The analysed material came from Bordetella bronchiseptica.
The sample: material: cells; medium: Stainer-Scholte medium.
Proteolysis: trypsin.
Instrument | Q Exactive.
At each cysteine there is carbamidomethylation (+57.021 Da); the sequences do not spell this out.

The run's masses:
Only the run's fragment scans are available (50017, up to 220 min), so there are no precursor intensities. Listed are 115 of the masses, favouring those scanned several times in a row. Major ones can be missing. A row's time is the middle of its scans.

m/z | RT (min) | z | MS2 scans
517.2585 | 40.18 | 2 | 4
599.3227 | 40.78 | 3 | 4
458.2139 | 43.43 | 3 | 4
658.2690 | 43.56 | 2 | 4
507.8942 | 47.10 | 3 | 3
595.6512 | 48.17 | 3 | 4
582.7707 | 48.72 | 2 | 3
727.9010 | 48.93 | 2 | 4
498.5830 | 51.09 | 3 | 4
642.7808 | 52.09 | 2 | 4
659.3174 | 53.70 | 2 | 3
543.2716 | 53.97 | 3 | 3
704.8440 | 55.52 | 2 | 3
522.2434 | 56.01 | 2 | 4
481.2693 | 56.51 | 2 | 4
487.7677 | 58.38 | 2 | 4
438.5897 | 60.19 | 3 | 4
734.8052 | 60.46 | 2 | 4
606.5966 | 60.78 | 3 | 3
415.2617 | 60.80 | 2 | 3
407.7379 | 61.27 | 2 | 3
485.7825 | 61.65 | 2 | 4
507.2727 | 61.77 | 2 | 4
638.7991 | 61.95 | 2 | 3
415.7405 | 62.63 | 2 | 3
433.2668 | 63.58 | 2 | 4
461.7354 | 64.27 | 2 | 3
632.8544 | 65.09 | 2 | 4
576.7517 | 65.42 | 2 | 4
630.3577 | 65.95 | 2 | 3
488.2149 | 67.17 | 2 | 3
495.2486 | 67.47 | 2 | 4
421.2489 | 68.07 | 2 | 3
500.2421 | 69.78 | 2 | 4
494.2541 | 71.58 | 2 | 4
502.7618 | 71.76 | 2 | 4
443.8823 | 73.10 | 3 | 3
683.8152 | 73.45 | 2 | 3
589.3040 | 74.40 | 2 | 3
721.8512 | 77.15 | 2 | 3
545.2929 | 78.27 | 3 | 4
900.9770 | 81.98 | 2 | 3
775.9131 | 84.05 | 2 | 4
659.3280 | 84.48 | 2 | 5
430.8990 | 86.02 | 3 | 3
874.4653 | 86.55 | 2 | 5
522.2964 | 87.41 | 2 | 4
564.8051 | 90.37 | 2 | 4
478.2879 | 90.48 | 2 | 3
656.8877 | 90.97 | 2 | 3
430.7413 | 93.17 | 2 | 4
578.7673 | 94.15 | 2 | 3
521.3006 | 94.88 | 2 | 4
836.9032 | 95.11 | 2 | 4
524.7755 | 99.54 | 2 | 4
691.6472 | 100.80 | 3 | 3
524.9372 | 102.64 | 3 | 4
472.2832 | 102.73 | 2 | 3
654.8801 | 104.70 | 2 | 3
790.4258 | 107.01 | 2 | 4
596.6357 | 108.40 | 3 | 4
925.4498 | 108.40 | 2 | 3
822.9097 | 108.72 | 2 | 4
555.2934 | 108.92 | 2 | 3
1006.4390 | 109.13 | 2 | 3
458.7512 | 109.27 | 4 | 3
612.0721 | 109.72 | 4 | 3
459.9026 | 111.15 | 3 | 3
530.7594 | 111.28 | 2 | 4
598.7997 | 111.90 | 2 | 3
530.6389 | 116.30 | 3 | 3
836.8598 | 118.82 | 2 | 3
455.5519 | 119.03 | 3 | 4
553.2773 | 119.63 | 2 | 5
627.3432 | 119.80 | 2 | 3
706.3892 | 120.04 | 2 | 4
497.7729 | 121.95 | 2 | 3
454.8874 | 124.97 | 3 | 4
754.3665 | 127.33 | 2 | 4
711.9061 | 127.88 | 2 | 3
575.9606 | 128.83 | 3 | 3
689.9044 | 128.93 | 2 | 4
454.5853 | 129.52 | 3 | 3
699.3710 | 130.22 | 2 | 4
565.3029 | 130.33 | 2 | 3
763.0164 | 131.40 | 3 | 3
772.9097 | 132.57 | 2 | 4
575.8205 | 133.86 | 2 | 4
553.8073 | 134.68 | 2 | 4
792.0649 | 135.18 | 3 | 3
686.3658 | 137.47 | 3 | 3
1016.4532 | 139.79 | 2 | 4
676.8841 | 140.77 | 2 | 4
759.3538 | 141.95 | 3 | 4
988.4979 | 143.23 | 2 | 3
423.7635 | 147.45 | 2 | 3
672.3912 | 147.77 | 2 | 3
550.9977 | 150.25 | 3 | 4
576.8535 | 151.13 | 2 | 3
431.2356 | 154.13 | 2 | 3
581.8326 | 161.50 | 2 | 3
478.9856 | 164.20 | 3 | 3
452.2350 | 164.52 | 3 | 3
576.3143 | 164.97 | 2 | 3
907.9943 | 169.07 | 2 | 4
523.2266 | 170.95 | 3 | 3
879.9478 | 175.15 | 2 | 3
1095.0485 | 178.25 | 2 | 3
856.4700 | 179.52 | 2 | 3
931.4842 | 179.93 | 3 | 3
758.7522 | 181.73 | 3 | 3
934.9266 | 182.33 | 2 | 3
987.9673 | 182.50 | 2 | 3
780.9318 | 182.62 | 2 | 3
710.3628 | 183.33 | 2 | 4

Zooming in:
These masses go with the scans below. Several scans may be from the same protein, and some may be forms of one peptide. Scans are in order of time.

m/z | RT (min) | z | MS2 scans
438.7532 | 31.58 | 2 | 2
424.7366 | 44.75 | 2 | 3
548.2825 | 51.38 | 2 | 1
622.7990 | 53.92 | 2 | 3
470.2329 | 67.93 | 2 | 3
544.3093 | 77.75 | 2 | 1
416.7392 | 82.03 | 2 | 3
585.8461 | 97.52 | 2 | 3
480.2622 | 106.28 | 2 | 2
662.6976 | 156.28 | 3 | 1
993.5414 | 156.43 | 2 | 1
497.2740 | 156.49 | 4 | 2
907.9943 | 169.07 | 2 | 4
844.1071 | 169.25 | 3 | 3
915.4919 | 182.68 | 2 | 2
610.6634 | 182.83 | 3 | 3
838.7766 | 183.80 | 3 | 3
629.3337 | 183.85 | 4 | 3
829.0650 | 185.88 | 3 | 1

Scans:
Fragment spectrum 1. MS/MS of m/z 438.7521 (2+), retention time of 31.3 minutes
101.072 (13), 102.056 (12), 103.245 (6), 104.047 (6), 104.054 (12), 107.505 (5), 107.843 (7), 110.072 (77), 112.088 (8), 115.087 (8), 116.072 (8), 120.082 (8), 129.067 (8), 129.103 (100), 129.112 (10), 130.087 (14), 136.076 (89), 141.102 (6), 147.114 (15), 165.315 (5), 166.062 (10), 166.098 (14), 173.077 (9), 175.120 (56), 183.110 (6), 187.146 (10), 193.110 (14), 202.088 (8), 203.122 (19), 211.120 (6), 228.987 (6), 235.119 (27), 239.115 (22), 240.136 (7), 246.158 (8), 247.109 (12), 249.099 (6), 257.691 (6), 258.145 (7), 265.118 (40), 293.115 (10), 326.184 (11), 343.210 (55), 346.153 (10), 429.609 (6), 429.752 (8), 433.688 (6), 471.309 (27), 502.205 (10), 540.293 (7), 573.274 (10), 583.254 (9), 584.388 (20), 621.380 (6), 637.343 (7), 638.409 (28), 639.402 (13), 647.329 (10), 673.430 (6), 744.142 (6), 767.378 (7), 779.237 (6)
Candidate peptides:
#1 EYLKPAR (confident, 99%)
Source protein: Fructose-1,6-bisphosphate aldolase (fba, A0A0H3LJI9)
Explained peaks:
y1	175.120
y2	246.158
y3	343.210
y4	471.309
y5	584.388
b2	293.115
y3-NH3	326.184
a1	102.056
a2	265.118
prec-H2O 2+	429.752
immonium R-NH3	112.088
immonium Y	136.076

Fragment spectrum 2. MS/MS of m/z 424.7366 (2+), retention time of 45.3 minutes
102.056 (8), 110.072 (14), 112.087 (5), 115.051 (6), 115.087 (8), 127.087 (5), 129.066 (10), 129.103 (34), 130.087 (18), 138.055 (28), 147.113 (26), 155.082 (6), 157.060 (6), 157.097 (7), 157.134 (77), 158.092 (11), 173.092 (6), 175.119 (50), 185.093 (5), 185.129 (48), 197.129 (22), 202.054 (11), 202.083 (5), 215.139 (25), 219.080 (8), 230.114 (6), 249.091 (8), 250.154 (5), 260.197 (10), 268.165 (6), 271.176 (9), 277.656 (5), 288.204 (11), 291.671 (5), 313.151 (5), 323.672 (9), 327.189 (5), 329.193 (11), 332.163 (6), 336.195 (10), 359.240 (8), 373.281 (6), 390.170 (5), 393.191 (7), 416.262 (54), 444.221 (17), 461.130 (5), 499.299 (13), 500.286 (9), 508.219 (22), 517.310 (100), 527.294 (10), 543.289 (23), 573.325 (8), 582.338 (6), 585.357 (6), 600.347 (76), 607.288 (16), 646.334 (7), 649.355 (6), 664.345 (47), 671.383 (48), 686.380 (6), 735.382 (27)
Candidate peptides:
#1 LAM(+15.99)TGAIR (confident, 99%)
Source protein: Fructose-1,6-bisphosphate aldolase (fba, A0A0H3LJI9)
Explained peaks:
y1	175.119
y2	288.204
y3	359.240
y4	416.262
y5	517.310
y6	664.345
y7	735.382
b2	185.129
b3	332.163
y1-NH3	158.092
y2-NH3	271.176
y5-H2O	499.299
y5-NH3	500.286
y5-H2O 2+	250.154
y6-CH4SO	600.347
y6-H2O	646.334
y6-H2O 2+	323.672
y7-CH4SO	671.383
b3-CH4SO	268.165
a2	157.134
GA internal	129.066
AM(+15.99) internal	219.080
TGA internal	230.114
M(+15.99)T internal	249.091
immonium R-NH3	112.087

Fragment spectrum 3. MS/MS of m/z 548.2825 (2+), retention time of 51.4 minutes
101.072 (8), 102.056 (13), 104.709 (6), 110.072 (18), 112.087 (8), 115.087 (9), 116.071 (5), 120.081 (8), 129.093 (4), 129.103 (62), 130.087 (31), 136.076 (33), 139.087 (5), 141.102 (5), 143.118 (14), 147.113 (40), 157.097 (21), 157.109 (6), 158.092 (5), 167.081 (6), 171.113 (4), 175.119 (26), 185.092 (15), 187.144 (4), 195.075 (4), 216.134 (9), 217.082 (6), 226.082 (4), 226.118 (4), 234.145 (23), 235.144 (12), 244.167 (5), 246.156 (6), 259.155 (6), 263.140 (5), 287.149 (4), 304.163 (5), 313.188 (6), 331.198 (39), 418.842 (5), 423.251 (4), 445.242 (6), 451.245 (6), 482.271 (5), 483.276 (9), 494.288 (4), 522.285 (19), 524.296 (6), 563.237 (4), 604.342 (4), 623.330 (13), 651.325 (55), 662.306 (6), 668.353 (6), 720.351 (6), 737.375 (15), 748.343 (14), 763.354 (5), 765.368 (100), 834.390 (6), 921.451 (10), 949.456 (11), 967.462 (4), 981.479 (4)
Candidate peptides:
#1 RFFAENPSK (confident, 99%)
Source protein: Fructose-1,6-bisphosphate aldolase (fba, A0A0H3LJI9)
Explained peaks:
y1	147.113
y2	234.145
y3	331.198
y4	445.242
b3	451.245
b4	522.285
b5	651.325
b6	765.368
b8	949.456
y1-H2O	129.103
y1-NH3	130.087
y2-H2O	216.134
y3-H2O	313.188
y8-H2O	921.451
b2-NH3	287.149
b6-NH3	748.343
a3	423.251
a4	494.288
a5	623.330
a6	737.375
PS-CO internal	157.097
PS-H2O internal	167.081
PS internal	185.092
immonium E	102.056
immonium R-NH3	112.087
immonium F	120.081

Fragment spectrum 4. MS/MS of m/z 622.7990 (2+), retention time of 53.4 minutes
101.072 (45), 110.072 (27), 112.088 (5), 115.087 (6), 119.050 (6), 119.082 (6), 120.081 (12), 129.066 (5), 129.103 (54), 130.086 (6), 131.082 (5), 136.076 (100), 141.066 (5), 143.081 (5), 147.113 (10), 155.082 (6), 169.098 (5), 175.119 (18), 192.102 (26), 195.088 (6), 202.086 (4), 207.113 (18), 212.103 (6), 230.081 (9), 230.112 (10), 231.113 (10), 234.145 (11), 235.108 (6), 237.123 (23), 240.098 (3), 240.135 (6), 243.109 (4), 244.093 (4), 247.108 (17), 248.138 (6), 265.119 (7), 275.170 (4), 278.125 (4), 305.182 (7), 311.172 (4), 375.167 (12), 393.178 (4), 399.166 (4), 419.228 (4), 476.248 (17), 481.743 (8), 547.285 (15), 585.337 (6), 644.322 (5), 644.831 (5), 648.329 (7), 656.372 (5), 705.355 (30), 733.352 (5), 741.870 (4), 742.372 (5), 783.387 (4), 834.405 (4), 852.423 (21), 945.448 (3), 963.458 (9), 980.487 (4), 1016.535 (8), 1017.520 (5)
Candidate peptides:
#1 YTQFGTAGNASK (confident, 99%)
Source protein: Fructose-1,6-bisphosphate aldolase (fba, A0A0H3LJI9)
Explained peaks:
y1	147.113
y2	234.145
y3	305.182
y4	419.228
y5	476.248
y6	547.285
y7	648.329
y8	705.355
y9	852.423
y10	980.487
b2	265.119
b3	393.178
y1-H2O	129.103
y1-NH3	130.086
y9-H2O	834.405
y10-NH3	963.458
y10-H2O 2+	481.743
b2-H2O	247.108
b3-H2O	375.167
a2	237.123
AG internal	129.066
AGN internal	243.109
immonium Q	101.072
immonium F	120.081
immonium Y	136.076

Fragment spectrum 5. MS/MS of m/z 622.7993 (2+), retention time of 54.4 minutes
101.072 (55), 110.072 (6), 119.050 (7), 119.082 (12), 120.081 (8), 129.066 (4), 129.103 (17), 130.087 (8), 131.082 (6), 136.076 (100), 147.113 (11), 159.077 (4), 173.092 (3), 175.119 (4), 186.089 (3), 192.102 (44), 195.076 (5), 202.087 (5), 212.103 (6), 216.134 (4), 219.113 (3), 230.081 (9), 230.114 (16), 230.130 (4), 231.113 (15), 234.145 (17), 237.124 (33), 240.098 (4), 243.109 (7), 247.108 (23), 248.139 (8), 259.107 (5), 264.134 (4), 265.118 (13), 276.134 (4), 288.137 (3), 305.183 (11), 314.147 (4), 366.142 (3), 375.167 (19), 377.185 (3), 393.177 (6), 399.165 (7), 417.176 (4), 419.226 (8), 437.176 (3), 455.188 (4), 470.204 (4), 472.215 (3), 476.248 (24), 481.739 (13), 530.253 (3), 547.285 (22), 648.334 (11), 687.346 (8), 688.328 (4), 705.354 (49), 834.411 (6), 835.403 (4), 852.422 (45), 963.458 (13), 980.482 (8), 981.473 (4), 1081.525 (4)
The same precursor as scan 4. Shared peaks include scan 4's y3, y4, y5, y6, y7, y8, y9 and y10.
Candidate peptides:
#1 YTQFGTAGNASK (confident, 99%)
Source protein: Fructose-1,6-bisphosphate aldolase (fba, A0A0H3LJI9)
Explained peaks:
y1	147.113
y2	234.145
y3	305.183
y4	419.226
y5	476.248
y6	547.285
y7	648.334
y8	705.354
y9	852.422
y10	980.482
y11	1081.525
b2	265.118
b3	393.177
y1-H2O	129.103
y1-NH3	130.087
y2-H2O	216.134
y6-NH3	530.253
y8-H2O	687.346
y8-NH3	688.328
y9-H2O	834.411
y9-NH3	835.403
y10-NH3	963.458
y10-H2O 2+	481.739
b2-H2O	247.108
b3-H2O	375.167
a2	237.124
AG internal	129.066
GT-CO internal	131.082
GT internal	159.077
TA internal	173.092
NA internal	186.089
TQ-H2O internal	212.103
TQ internal	230.114
AGN internal	243.109
QF-CO internal	248.139
QF internal	276.134
AGNA internal	314.147
TQF internal	377.185
immonium Q	101.072
immonium F	120.081
immonium Y	136.076

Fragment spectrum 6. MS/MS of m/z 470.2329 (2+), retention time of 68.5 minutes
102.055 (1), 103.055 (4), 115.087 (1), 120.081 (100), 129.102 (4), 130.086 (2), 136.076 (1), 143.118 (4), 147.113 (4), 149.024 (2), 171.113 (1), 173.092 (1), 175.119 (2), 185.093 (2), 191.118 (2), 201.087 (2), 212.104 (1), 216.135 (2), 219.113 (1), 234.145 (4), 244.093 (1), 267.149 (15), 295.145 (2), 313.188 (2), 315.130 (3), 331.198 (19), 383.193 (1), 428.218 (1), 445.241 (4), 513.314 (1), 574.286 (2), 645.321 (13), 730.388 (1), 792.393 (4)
Against scan 3, the neutral mass is about 156.10 Da lighter. Shared peaks include that scan's y1, y2, y3 and y4. Moved by the same mass: that scan's b3 to 295.145 (b2 here).
Candidate peptides:
#1 FFAENPSK (confident, 99%)
Source protein: Fructose-1,6-bisphosphate aldolase (fba, A0A0H3LJI9)
Explained peaks:
y1	147.113
y2	234.145
y3	331.198
y4	445.241
y5	574.286
y6	645.321
y7	792.393
b2	295.145
y1-H2O	129.102
y1-NH3	130.086
y2-H2O	216.135
y3-H2O	313.188
y4-NH3	428.218
a2	267.149
AE-CO internal	173.092
PS internal	185.093
FA-CO internal	191.118
AE internal	201.087
NP internal	212.104
FA internal	219.113
EN internal	244.093
AEN internal	315.130
immonium E	102.055
immonium F	120.081

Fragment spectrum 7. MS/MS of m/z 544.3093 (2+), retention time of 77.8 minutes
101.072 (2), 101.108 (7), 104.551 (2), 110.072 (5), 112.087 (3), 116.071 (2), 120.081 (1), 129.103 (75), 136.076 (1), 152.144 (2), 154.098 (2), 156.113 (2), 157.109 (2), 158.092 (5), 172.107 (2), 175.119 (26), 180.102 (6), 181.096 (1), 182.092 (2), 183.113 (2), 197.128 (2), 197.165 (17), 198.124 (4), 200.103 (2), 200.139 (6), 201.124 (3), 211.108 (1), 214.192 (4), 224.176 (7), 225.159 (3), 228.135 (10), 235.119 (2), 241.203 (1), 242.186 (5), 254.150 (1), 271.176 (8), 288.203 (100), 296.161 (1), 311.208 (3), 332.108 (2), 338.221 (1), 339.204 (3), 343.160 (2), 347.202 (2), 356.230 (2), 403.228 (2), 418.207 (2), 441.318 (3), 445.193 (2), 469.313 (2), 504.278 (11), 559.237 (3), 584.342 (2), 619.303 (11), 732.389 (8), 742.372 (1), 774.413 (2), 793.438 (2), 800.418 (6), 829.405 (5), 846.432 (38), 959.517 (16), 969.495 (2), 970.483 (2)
Candidate peptides:
#1 KINIDTDIR (confident, 99%)
Source protein: Fructose-1,6-bisphosphate aldolase (fba, A0A0H3LJI9)
Explained peaks:
y1	175.119
y2	288.203
y3	403.228
y4	504.278
y5	619.303
y6	732.389
y7	846.432
y8	959.517
b2	242.186
b3	356.230
b4	469.313
b5	584.342
b7	800.418
y1-H2O	157.109
y1-NH3	158.092
y2-NH3	271.176
y7-NH3	829.405
b2-H2O	224.176
b2-NH3	225.159
b3-H2O	338.221
b3-NH3	339.204
a1	101.108
a2	214.192
a4	441.318
IN-CO internal	200.139
IN internal	228.135
DTD internal	332.108
NID internal	343.160
IDTD internal	445.193
immonium R-NH3	112.087

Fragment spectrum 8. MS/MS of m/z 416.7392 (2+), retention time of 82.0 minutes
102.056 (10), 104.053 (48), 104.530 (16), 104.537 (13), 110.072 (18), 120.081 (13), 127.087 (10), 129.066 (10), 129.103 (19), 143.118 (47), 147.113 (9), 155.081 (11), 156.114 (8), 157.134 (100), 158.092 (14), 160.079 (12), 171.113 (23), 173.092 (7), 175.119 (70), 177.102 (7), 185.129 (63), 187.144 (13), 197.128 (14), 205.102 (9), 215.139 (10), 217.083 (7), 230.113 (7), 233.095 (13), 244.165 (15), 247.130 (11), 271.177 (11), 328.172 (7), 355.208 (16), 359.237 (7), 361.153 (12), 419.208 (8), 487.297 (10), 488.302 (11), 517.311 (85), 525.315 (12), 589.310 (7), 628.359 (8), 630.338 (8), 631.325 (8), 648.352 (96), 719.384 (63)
Against scan 2, the neutral mass is about 15.99 Da lighter. Recurring here: scan 2's b2, y1, y3 and y5. Moved by the same mass: that scan's y6 to 648.352, y7 to 719.384.
Candidate peptides:
#1 LAMTGAIR (confident, 98%)
Source protein: Fructose-1,6-bisphosphate aldolase (fba, A0A0H3LJI9)
Explained peaks:
y1	175.119
y3	359.237
y5	517.311
y6	648.352
y7	719.384
b2	185.129
y1-NH3	158.092
y2-NH3	271.177
y6-H2O	630.338
y6-NH3	631.325
a2	157.134
GA internal	129.066
MT-CO internal	205.102
TGA internal	230.113
MT internal	233.095
AMTG internal	361.153
immonium M	104.053

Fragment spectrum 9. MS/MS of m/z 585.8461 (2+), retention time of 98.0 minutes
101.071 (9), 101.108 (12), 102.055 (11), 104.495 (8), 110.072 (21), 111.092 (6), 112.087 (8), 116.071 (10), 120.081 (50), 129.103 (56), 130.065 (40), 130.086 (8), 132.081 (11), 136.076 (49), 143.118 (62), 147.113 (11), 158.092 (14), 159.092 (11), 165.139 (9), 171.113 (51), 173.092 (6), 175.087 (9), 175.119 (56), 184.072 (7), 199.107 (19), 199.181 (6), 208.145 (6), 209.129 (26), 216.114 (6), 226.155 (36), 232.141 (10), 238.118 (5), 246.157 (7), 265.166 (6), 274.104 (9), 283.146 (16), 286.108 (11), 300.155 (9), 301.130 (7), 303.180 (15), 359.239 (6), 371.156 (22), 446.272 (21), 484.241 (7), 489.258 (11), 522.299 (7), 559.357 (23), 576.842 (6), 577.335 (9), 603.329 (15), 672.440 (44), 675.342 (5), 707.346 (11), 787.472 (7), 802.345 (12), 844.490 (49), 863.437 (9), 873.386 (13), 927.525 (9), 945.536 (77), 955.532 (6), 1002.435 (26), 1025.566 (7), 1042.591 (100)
Candidate peptides:
#1 KPTGDILSIAR (confident, 99%)
Source protein: Fructose-1,6-bisphosphate aldolase (fba, A0A0H3LJI9)
Explained peaks:
y1	175.119
y2	246.157
y3	359.239
y4	446.272
y5	559.357
y6	672.440
y7	787.472
y8	844.490
y9	945.536
y10	1042.591
b2	226.155
y1-NH3	158.092
y9-H2O	927.525
y10-NH3	1025.566
b2-H2O	208.145
b2-NH3	209.129
a1	101.108
prec-H2O 2+	576.842
prec-NH3 2+	577.335
PT-CO internal	171.113
PT internal	199.107
TGD internal	274.104
PTGD internal	371.156
PTGDI internal	484.241
immonium R-NH3	112.087

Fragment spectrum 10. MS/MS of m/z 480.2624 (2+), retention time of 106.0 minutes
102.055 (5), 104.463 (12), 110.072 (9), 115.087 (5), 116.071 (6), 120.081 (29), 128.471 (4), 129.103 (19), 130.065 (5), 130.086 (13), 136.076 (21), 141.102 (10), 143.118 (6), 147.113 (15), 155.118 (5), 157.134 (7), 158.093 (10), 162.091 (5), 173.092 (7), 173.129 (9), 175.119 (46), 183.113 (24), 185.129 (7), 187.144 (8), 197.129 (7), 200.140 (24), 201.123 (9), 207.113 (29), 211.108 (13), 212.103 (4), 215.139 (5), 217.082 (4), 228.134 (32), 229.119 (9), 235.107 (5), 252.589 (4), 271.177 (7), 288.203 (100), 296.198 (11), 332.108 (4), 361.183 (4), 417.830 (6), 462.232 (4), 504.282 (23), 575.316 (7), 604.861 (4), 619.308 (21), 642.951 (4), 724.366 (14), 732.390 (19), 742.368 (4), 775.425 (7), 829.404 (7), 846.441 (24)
Relative to scan 7, this peptide measures about 128.09 Da lighter. Shared peaks include that scan's y1, y2, y4, y5, y6 and y7. Moved by the same mass: that scan's b3 to 228.134 (b2 here).
Candidate peptides:
#1 INIDTDIR (confident, 99%)
Source protein: Fructose-1,6-bisphosphate aldolase (fba, A0A0H3LJI9)
Explained peaks:
y1	175.119
y2	288.203
y4	504.282
y5	619.308
y6	732.390
y7	846.441
b2	228.134
y1-NH3	158.093
y2-NH3	271.177
y7-NH3	829.404
b2-NH3	211.108
a2	200.140
ID-CO internal	201.123
DT internal	217.082
ID internal	229.119
DTD internal	332.108

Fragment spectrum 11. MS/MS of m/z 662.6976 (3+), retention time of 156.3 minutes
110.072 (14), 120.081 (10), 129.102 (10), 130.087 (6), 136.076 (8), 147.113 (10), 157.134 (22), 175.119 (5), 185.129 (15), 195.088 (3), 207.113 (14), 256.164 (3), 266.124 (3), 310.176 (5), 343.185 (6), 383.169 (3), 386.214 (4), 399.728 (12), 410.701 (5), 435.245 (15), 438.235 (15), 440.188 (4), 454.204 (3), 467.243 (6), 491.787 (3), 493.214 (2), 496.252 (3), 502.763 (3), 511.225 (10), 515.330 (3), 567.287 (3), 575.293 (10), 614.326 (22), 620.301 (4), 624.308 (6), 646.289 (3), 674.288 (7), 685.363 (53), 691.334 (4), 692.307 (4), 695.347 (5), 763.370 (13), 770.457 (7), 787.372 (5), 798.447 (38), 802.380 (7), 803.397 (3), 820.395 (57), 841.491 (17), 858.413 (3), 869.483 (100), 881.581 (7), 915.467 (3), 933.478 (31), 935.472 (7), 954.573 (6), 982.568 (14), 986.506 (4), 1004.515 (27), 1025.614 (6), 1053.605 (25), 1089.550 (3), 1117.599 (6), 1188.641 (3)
Candidate peptides:
#1 RTQLDALAIAIGTSHGAYK (confident, 99%)
Source protein: Fructose-1,6-bisphosphate aldolase (fba, A0A0H3LJI9)
Explained peaks:
y1	147.113
y2	310.176
y4	438.235
y5	575.293
y7	763.370
y8	820.395
y8 2+	410.701
y9	933.478
y9 2+	467.243
y10	1004.515
y10 2+	502.763
y11	1117.599
y12	1188.641
b3	386.214
b5	614.326
b6	685.363
b6 2+	343.185
b7	798.447
b7 2+	399.728
b8	869.483
b8 2+	435.245
b9	982.568
b9 2+	491.787
b10	1053.605
y1-H2O	129.102
y1-NH3	130.087
y8-H2O	802.380
y9-H2O	915.467
y10-H2O	986.506
a7	770.457
a8	841.491
a9	954.573
a10	1025.614
AL-CO internal	157.134
AL internal	185.129
HG internal	195.088
ALA internal	256.164
HGA internal	266.124
GTSH internal	383.169
immonium H	110.072
immonium Y	136.076

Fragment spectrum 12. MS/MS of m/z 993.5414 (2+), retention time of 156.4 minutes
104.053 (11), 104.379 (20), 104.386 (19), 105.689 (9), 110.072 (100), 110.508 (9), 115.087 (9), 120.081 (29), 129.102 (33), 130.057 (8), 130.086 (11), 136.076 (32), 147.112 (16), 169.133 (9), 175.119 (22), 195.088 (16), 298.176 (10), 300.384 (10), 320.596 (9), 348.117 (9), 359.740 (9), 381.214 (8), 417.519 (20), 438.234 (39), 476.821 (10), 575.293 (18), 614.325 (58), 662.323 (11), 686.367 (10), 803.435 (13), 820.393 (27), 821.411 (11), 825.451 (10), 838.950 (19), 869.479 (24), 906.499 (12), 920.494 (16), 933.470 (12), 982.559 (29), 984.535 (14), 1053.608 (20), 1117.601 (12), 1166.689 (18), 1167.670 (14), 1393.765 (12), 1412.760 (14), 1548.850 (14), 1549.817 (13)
Same neutral mass as scan 11, in a different charge state and at about the same time. Recurring here: that scan's b9, b10, y1, y4, y5, y8, y9 and y11.
Candidate peptides:
#1 RTQLDALAIAIGTSHGAYK (confident, 99%)
Source protein: Fructose-1,6-bisphosphate aldolase (fba, A0A0H3LJI9)
Explained peaks:
y1	147.112
y3	381.214
y4	438.234
y5	575.293
y6	662.323
y8	820.393
y9	933.470
y11	1117.601
b5	614.325
b8	869.479
b9	982.559
b10	1053.608
b11	1166.689
b15	1548.850
b16 2+	803.435
b17 2+	838.950
b18 2+	920.494
y1-H2O	129.102
y1-NH3	130.086
y18-H2O 2+	906.499
b14-H2O	1393.765
prec-H2O 2+	984.535
HG internal	195.088
immonium H	110.072
immonium Y	136.076

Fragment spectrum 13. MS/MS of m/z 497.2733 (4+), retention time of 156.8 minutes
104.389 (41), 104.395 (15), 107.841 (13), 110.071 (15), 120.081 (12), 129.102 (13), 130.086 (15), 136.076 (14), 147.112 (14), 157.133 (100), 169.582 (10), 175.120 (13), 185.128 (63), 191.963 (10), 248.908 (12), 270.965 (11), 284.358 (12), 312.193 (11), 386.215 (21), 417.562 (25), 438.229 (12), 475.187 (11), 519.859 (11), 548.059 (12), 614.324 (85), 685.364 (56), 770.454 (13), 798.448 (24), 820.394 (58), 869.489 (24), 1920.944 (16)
The same neutral mass as scan 12, in a different charge state and at about the same time. Shared peaks include that scan's b5, b8, y1, y4 and y8.
Candidate peptides:
#1 RTQLDALAIAIGTSHGAYK (fairly confident, 90%)
Source protein: Fructose-1,6-bisphosphate aldolase (fba, A0A0H3LJI9)
Explained peaks:
y1	147.112
y4	438.229
y8	820.394
b3	386.215
b5	614.324
b6	685.364
b7	798.448
b8	869.489
y1-H2O	129.102
y1-NH3	130.086
a7	770.454
AL-CO internal	157.133
AL internal	185.128
immonium H	110.071
immonium Y	136.076

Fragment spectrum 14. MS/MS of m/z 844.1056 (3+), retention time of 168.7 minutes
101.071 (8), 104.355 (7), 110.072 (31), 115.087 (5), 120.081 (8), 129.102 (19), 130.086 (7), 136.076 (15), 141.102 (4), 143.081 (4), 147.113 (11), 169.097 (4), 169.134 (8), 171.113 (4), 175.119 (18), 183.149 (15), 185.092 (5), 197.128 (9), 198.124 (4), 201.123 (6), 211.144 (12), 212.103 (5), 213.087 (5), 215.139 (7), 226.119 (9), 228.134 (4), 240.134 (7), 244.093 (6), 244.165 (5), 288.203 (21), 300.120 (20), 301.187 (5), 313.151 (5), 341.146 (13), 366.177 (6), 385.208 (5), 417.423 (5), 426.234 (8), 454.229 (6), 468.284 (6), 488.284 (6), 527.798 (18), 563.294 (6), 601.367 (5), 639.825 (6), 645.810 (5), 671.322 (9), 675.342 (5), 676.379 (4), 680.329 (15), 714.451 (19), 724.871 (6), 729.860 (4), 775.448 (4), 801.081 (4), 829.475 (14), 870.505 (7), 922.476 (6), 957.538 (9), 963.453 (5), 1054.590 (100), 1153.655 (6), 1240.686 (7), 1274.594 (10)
Candidate peptides:
#1 LPNTHLVM(+15.99)HGSSSVPQDLLAEIR (confident, 99%)
Source protein: Fructose-1,6-bisphosphate aldolase (fba, A0A0H3LJI9)
Explained peaks:
y1	175.119
y2	288.203
y4	488.284
y5	601.367
y5 2+	301.187
y6	714.451
y7	829.475
y8	957.538
y9	1054.590
y9 2+	527.798
y10	1153.655
y11	1240.686
b2	211.144
b4	426.234
b5	563.294
b6	676.379
b7	775.448
b8	922.476
b12 2+	645.810
b13-H2O 2+	680.329
b14-H2O 2+	729.860
a2	183.149
VP-CO internal	169.134
VP internal	197.128
PQ-CO internal	198.124
PN internal	212.103
PQ internal	226.119
QD internal	244.093
PNT internal	313.151
PQD internal	341.146
PQDL internal	454.229
immonium Q	101.071
immonium H	110.072

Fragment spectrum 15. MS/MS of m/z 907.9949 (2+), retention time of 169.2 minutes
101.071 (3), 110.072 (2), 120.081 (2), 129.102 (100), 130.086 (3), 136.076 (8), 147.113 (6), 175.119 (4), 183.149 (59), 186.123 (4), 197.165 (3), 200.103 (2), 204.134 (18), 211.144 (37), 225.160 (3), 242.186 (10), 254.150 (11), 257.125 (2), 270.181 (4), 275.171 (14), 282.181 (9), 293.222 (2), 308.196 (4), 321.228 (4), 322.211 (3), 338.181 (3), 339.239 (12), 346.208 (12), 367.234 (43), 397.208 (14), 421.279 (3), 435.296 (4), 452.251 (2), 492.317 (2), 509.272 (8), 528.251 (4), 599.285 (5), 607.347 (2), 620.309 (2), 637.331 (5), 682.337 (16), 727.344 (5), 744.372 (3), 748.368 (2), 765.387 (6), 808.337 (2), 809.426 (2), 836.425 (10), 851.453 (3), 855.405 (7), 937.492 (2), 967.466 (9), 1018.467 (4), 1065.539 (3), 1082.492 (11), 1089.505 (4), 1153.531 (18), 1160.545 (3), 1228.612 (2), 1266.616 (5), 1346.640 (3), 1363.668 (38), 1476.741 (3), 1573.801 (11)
Candidate peptides:
#1 IKPLPLADMAQQYAAGK (confident, 99%)
Source protein: Fructose-1,6-bisphosphate aldolase (fba, A0A0H3LJI9)
Explained peaks:
y1	147.113
y2	204.134
y3	275.171
y4	346.208
y5	509.272
y6	637.331
y7	765.387
y8	836.425
y9	967.466
y10	1082.492
y11	1153.531
y12	1266.616
y13	1363.668
y13 2+	682.337
y14	1476.741
y15	1573.801
y16 2+	851.453
b2	242.186
b3	339.239
y1-H2O	129.102
y1-NH3	130.086
y2-H2O	186.123
y6-NH3	620.309
y7-NH3	748.368
y13-NH3	1346.640
b2-NH3	225.160
b3-H2O	321.228
b3-NH3	322.211
b4-NH3	435.296
PL-CO internal	183.149
AQ internal	200.103
PL internal	211.144
QQ internal	257.125
PLA internal	282.181
PLP internal	308.196
PLAD internal	397.208
PLPL internal	421.279
PLPLA internal	492.317
PLADM internal	528.251
PLADMA internal	599.285
PLPLAD internal	607.347
immonium Q	101.071
immonium Y	136.076

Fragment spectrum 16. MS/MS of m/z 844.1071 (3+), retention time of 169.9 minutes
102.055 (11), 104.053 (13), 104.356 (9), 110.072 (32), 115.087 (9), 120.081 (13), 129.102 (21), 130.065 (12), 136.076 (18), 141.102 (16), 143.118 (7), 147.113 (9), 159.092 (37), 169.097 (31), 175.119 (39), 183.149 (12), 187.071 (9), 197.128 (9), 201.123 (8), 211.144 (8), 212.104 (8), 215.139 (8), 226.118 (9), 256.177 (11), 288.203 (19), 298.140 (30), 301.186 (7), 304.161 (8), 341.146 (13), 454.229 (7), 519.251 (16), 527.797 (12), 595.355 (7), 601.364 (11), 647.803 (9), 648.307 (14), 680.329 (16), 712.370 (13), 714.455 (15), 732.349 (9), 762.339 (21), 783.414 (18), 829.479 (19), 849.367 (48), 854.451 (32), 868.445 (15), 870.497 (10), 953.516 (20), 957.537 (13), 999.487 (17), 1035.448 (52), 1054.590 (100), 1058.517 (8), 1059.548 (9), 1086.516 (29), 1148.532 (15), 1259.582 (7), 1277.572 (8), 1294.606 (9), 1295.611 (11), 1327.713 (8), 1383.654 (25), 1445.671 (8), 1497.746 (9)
Same precursor as scan 14. The peaks in common include that scan's y2, y5, y5 2+, y6, y7, y8, y9 and y9 2+.
Candidate peptides:
#1 LPNTHLVM(+15.99)HGSSSVPQDLLAEIR (fairly confident, 90%)
Source protein: Fructose-1,6-bisphosphate aldolase (fba, A0A0H3LJI9)
Explained peaks:
y1	175.119
y2	288.203
y5	601.364
y5 2+	301.186
y6	714.455
y7	829.479
y8	957.537
y9	1054.590
y9 2+	527.797
y12	1327.713
b2	211.144
b9	1059.548
b13-H2O 2+	680.329
a2	183.149
PQD internal	341.146
PQDL internal	454.229
immonium E	102.055
immonium M	104.053
immonium H	110.072
Probably mixed in: RVPLEESGMSPAEIWSNESQER, 3+, precursor 844.40. Ions: b2 256.177, y2 304.161, y4 519.251, b5 595.355, y6 762.339, y7 849.367, b9 999.487, y8 1035.448, y9 1148.532, y10 1277.572, b13 1383.654, y12 1445.671

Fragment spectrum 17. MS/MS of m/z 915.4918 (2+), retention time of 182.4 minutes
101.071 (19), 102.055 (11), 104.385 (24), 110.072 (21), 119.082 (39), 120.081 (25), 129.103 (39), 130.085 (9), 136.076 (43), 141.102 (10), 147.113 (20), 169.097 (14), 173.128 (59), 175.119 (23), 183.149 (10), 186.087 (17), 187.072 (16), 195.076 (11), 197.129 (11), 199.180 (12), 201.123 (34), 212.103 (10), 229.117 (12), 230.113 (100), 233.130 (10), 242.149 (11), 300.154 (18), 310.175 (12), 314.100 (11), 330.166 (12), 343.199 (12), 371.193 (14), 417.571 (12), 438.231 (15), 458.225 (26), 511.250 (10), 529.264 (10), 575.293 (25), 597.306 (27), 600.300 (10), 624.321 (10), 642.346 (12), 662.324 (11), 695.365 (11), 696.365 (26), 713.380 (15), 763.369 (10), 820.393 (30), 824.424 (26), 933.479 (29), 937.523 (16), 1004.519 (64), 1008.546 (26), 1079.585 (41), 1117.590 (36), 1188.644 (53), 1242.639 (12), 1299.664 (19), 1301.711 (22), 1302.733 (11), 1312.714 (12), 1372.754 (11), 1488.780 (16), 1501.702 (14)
Against scan 13, the neutral mass is about 156.10 Da lighter. Shared peaks include that scan's y1, y4 and y8. Moved by the same mass: that scan's b3 to 230.113 (b2 here), b5 to 458.225 (b4 here), b6 to 529.264 (b5 here), b7 to 642.346 (b6 here), b8 to 713.380 (b7 here).
Candidate peptides:
#1 TQLDALAIAIGTSHGAYK (confident, 99%)
Source protein: Fructose-1,6-bisphosphate aldolase (fba, A0A0H3LJI9)
Explained peaks:
y1	147.113
y2	310.175
y4	438.231
y5	575.293
y6	662.324
y7	763.369
y8	820.393
y9	933.479
y10	1004.519
y11	1117.590
y12	1188.644
y13	1301.711
y14	1372.754
b2	230.113
b3	343.199
b4	458.225
b5	529.264
b6	642.346
b7	713.380
y1-H2O	129.103
y1-NH3	130.085
b2-H2O	212.103
b5-H2O	511.250
b7-H2O	695.365
b7-NH3	696.365
DA internal	187.072
LD internal	229.117
QL internal	242.149
LDA internal	300.154
DALA internal	371.193
immonium Q	101.071
immonium H	110.072
immonium Y	136.076
Probably mixed in: SLESDGYAAIQVTYGTR, 2+, precursor 915.95. Ions: y1 175.119, b2 201.123, b3 330.166, y7 824.424, y9 1008.546, y10 1079.585, y11 1242.639, y12 1299.664

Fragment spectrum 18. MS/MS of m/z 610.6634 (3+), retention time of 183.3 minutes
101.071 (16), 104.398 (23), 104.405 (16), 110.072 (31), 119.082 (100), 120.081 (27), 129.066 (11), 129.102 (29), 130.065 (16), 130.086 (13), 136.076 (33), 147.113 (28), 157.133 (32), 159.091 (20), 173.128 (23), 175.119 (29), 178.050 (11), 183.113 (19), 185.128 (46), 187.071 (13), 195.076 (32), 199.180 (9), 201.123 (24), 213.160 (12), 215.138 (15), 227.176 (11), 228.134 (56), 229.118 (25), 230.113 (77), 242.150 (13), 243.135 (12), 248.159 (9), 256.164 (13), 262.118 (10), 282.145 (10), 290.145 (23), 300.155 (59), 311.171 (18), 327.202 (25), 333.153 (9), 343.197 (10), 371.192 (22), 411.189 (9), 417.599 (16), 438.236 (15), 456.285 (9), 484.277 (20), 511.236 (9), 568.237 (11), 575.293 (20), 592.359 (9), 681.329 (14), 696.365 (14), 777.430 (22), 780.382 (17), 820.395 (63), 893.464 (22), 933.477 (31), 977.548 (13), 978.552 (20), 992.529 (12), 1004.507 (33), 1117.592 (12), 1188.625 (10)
The same neutral mass as scan 17, at another charge. Shared peaks include that scan's y1, y4, y5, y8, y9, y10, y11 and y12.
Candidate peptides:
#1 TQLDALAIAIGTSHGAYK (confident, 99%)
Source protein: Fructose-1,6-bisphosphate aldolase (fba, A0A0H3LJI9)
Explained peaks:
y1	147.113
y4	438.236
y5	575.293
y8	820.395
y9	933.477
y10	1004.507
y11	1117.592
y12	1188.625
b2	230.113
b3	343.197
y1-H2O	129.102
y1-NH3	130.086
b7-NH3	696.365
AIG internal	242.150
ALA internal	256.164
LDA internal	300.155
DALA internal	371.192
immonium Q	101.071
immonium H	110.072
immonium Y	136.076

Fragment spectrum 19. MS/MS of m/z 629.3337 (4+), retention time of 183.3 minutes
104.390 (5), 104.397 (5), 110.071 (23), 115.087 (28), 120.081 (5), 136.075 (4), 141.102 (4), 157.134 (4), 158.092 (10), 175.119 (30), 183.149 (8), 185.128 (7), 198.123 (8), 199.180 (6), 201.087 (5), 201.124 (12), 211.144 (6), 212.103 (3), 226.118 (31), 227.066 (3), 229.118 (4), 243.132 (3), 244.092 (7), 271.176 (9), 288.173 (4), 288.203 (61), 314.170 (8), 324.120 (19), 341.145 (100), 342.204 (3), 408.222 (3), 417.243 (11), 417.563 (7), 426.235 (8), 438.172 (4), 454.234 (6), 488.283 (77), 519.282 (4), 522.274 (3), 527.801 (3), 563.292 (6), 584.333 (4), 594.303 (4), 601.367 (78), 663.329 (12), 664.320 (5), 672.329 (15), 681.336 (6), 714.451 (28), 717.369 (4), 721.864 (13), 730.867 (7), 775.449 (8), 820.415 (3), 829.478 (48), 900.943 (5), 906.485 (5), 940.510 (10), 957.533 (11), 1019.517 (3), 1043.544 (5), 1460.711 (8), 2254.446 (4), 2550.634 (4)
Compared with scan 14, the neutral mass is about 15.99 Da lighter. The peaks in common include that scan's y1, y2, y4, y5, y6, y7, y8 and y9 2+. Shifted by that mass: scan 14's b8 to 906.485.
Candidate peptides:
#1 LPNTHLVMHGSSSVPQDLLAEIR (confident, 99%)
Source protein: Fructose-1,6-bisphosphate aldolase (fba, A0A0H3LJI9)
Explained peaks:
y1	175.119
y2	288.203
y3	417.243
y4	488.283
y5	601.367
y6	714.451
y7	829.478
y8	957.533
y9 2+	527.801
b2	211.144
b4	426.235
b5	563.292
b7	775.449
b8	906.485
b9	1043.544
b9 2+	522.274
b11 2+	594.303
b13 2+	681.336
b14 2+	730.867
b17 2+	900.943
y1-NH3	158.092
y2-NH3	271.176
y5-NH3	584.333
y8-NH3	940.510
y9-NH3 2+	519.282
b4-H2O	408.222
b13-H2O 2+	672.329
b14-H2O 2+	721.864
a2	183.149
LA-CO internal	157.134
LA internal	185.128
PQ-CO internal	198.123
AE internal	201.087
DL-CO internal	201.124
PN internal	212.103
PQ internal	226.118
DL internal	229.118
EI internal	243.132
QD internal	244.092
LAE internal	314.170
PQD internal	341.145
DLL internal	342.204
immonium H	110.071

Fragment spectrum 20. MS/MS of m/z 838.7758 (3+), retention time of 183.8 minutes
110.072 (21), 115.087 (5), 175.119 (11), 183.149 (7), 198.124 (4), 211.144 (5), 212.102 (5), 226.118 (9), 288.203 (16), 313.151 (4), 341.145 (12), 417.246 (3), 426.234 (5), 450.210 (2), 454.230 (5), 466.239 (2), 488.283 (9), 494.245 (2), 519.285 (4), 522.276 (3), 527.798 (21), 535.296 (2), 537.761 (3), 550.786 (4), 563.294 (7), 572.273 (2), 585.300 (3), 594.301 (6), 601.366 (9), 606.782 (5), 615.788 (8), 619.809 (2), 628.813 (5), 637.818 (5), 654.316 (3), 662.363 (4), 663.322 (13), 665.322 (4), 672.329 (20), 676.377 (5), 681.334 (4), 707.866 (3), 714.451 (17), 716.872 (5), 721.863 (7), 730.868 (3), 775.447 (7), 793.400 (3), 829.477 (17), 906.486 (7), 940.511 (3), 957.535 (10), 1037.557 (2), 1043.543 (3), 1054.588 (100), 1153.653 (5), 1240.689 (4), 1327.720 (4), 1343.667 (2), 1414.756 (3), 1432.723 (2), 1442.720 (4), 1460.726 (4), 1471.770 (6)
The same neutral mass as scan 19, in a different charge state and at about the same time. The peaks in common include that scan's y2, y3, y4, y5, y6, y7, y8 and y9 2+.
Candidate peptides:
#1 LPNTHLVMHGSSSVPQDLLAEIR (confident, 99%)
Source protein: Fructose-1,6-bisphosphate aldolase (fba, A0A0H3LJI9)
Explained peaks:
y1	175.119
y2	288.203
y3	417.246
y4	488.283
y5	601.366
y6	714.451
y7	829.477
y8	957.535
y9	1054.588
y9 2+	527.798
y10	1153.653
y11	1240.689
y12	1327.720
y13	1414.756
y14	1471.770
b2	211.144
b4	426.234
b5	563.294
b6	676.377
b7	775.447
b8	906.486
b9	1043.543
b9 2+	522.276
b10 2+	550.786
b11 2+	594.301
b12 2+	637.818
b13 2+	681.334
b14	1460.726
b14 2+	730.868
y8-NH3	940.511
y9-NH3	1037.557
y9-NH3 2+	519.285
b11-H2O 2+	585.300
b12-H2O 2+	628.813
b13-H2O 2+	672.329
b14-H2O	1442.720
b14-H2O 2+	721.863
a2	183.149
a5	535.296
PQ-CO internal	198.124
PN internal	212.102
PQ internal	226.118
PNT internal	313.151
PQD internal	341.145
PNTH internal	450.210
PQDL internal	454.230
NTHL internal	466.239
PNTHLV internal	662.363
immonium H	110.072

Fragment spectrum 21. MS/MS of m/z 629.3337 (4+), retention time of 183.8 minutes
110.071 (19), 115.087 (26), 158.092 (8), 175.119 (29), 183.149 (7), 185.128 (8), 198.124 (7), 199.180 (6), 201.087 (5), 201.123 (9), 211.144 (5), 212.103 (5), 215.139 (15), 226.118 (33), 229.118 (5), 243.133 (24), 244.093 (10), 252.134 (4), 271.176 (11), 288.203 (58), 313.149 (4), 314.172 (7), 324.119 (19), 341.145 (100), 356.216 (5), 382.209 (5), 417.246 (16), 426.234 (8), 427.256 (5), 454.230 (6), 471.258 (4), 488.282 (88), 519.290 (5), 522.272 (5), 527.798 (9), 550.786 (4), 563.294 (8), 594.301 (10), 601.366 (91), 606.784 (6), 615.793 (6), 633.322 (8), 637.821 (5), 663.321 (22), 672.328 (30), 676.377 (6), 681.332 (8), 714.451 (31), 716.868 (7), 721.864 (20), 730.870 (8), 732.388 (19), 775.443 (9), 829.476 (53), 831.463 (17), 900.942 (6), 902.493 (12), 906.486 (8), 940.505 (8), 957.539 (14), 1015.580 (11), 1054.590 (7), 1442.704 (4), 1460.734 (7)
The same precursor as scan 19. Shared peaks include that scan's y2, y3, y4, y5, y6, y7, y8 and y9 2+.
Candidate peptides:
#1 LPNTHLVMHGSSSVPQDLLAEIR (confident, 99%)
Source protein: Fructose-1,6-bisphosphate aldolase (fba, A0A0H3LJI9)
Explained peaks:
y1	175.119
y2	288.203
y3	417.246
y4	488.282
y5	601.366
y6	714.451
y7	829.476
y8	957.539
y9	1054.590
y9 2+	527.798
b2	211.144
b4	426.234
b5	563.294
b6	676.377
b7	775.443
b8	906.486
b9 2+	522.272
b10 2+	550.786
b11 2+	594.301
b12 2+	637.821
b13 2+	681.332
b14	1460.734
b14 2+	730.870
b17 2+	900.942
y1-NH3	158.092
y2-NH3	271.176
y4-NH3	471.258
y8-NH3	940.505
y9-NH3 2+	519.290
b13-H2O 2+	672.328
b14-H2O 2+	721.864
a2	183.149
LA internal	185.128
PQ-CO internal	198.124
AE internal	201.087
DL-CO internal	201.123
PN internal	212.103
EI-CO internal	215.139
PQ internal	226.118
DL internal	229.118
EI internal	243.133
QD internal	244.093
PNT internal	313.149
LAE internal	314.172
PQD internal	341.145
LLAE internal	427.256
PQDL internal	454.230
immonium H	110.071

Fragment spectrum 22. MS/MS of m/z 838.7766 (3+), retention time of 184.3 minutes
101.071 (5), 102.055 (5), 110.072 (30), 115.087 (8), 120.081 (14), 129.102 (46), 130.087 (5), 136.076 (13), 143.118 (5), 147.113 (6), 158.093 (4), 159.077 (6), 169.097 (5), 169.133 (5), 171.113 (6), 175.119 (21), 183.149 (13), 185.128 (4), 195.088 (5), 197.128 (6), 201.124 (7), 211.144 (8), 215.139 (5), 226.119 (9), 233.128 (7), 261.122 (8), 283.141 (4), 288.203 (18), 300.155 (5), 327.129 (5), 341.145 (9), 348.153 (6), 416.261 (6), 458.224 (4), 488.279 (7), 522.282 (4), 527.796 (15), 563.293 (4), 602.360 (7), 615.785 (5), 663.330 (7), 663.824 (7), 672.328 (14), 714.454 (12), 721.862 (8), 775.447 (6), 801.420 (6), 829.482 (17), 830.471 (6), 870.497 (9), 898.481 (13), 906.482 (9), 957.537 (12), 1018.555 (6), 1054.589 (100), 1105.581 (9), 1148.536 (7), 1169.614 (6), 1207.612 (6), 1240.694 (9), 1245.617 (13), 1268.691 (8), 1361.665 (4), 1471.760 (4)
The same neutral mass as scan 19, in a different charge state. The peaks in common include that scan's b9 2+, y1, y2, y4, y6, y7, y8 and y9 2+.
Candidate peptides:
#1 LPNTHLVMHGSSSVPQDLLAEIR (confident, 99%)
Source protein: Fructose-1,6-bisphosphate aldolase (fba, A0A0H3LJI9)
Explained peaks:
y1	175.119
y2	288.203
y4	488.279
y6	714.454
y7	829.482
y8	957.537
y9	1054.589
y9 2+	527.796
y11	1240.694
y14	1471.760
b2	211.144
b5	563.293
b7	775.447
b8	906.482
b9 2+	522.282
b13	1361.665
y1-NH3	158.093
b13-H2O 2+	672.328
b14-H2O 2+	721.862
a2	183.149
VP-CO internal	169.133
LA internal	185.128
HG internal	195.088
VP internal	197.128
PQ internal	226.119
PQD internal	341.145
immonium Q	101.071
immonium E	102.055
immonium H	110.072

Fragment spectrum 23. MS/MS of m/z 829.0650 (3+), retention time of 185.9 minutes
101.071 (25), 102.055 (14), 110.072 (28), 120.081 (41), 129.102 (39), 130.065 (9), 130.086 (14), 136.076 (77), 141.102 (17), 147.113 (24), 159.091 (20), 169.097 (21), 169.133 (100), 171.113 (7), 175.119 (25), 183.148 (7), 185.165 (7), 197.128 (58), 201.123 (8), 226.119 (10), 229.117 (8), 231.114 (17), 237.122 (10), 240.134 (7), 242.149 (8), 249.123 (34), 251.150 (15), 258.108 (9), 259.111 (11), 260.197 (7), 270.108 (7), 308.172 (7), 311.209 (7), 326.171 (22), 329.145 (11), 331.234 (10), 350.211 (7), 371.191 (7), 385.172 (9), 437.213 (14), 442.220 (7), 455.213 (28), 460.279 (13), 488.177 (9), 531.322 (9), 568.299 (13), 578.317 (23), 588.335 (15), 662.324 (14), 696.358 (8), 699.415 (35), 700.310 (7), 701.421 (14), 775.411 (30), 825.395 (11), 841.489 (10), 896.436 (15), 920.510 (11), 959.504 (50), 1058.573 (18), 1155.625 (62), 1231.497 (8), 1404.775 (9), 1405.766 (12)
Candidate peptides:
#1 EFGGDM(+15.99)KETYGVPVEEIQEAIK (fairly confident, 90%)
Source protein: Fructose-1,6-bisphosphate aldolase (fba, A0A0H3LJI9)
Explained peaks:
y1	147.113
y2	260.197
y3	331.234
y4	460.279
y5	588.335
y6	701.421
y8	959.504
y9	1058.573
y10	1155.625
y10 2+	578.317
b11	1231.497
y1-H2O	129.102
y1-NH3	130.086
b5-H2O	488.177
a1	102.055
a2	249.123
PVE internal	326.171
QEA internal	329.145
EIQ internal	371.191
PVEE internal	455.213
PVEEI internal	568.299
PVEEIQ internal	696.358
immonium Q	101.071
immonium F	120.081
immonium Y	136.076

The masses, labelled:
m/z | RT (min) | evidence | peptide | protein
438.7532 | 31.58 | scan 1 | EYLKPAR | fba
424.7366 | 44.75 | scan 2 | LAM(+15.99)TGAIR | fba
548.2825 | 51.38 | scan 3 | RFFAENPSK | fba
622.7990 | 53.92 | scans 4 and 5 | YTQFGTAGNASK | fba
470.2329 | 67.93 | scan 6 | FFAENPSK | fba
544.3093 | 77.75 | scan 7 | KINIDTDIR | fba
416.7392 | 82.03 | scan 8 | LAMTGAIR | fba
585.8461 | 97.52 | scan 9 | KPTGDILSIAR | fba
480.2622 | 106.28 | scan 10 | INIDTDIR | fba
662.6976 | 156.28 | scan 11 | RTQLDALAIAIGTSHGAYK | fba
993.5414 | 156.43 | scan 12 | RTQLDALAIAIGTSHGAYK | fba
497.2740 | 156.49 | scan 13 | RTQLDALAIAIGTSHGAYK | fba
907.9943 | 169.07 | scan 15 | IKPLPLADMAQQYAAGK | fba
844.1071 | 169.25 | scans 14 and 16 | LPNTHLVM(+15.99)HGSSSVPQDLLAEIR | fba
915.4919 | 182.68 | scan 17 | TQLDALAIAIGTSHGAYK | fba
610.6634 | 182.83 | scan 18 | TQLDALAIAIGTSHGAYK | fba
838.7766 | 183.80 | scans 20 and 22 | LPNTHLVMHGSSSVPQDLLAEIR | fba
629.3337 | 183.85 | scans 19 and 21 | LPNTHLVMHGSSSVPQDLLAEIR | fba
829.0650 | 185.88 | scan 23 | EFGGDM(+15.99)KETYGVPVEEIQEAIK | fba

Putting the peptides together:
- Scans 1, 2, 3, 4, 5, 6, 7, 8, 9, 10, 11, 12, 13, 14, 15, 16, 17, 18, 19, 20, 21, 22 and 23: 13 peptides of Fructose-1,6-bisphosphate aldolase (fba, A0A0H3LJI9). These scans cover residues 184-202, 206-216, 224-268, 273-298, 303-309 and 320-348 of its 354 residues.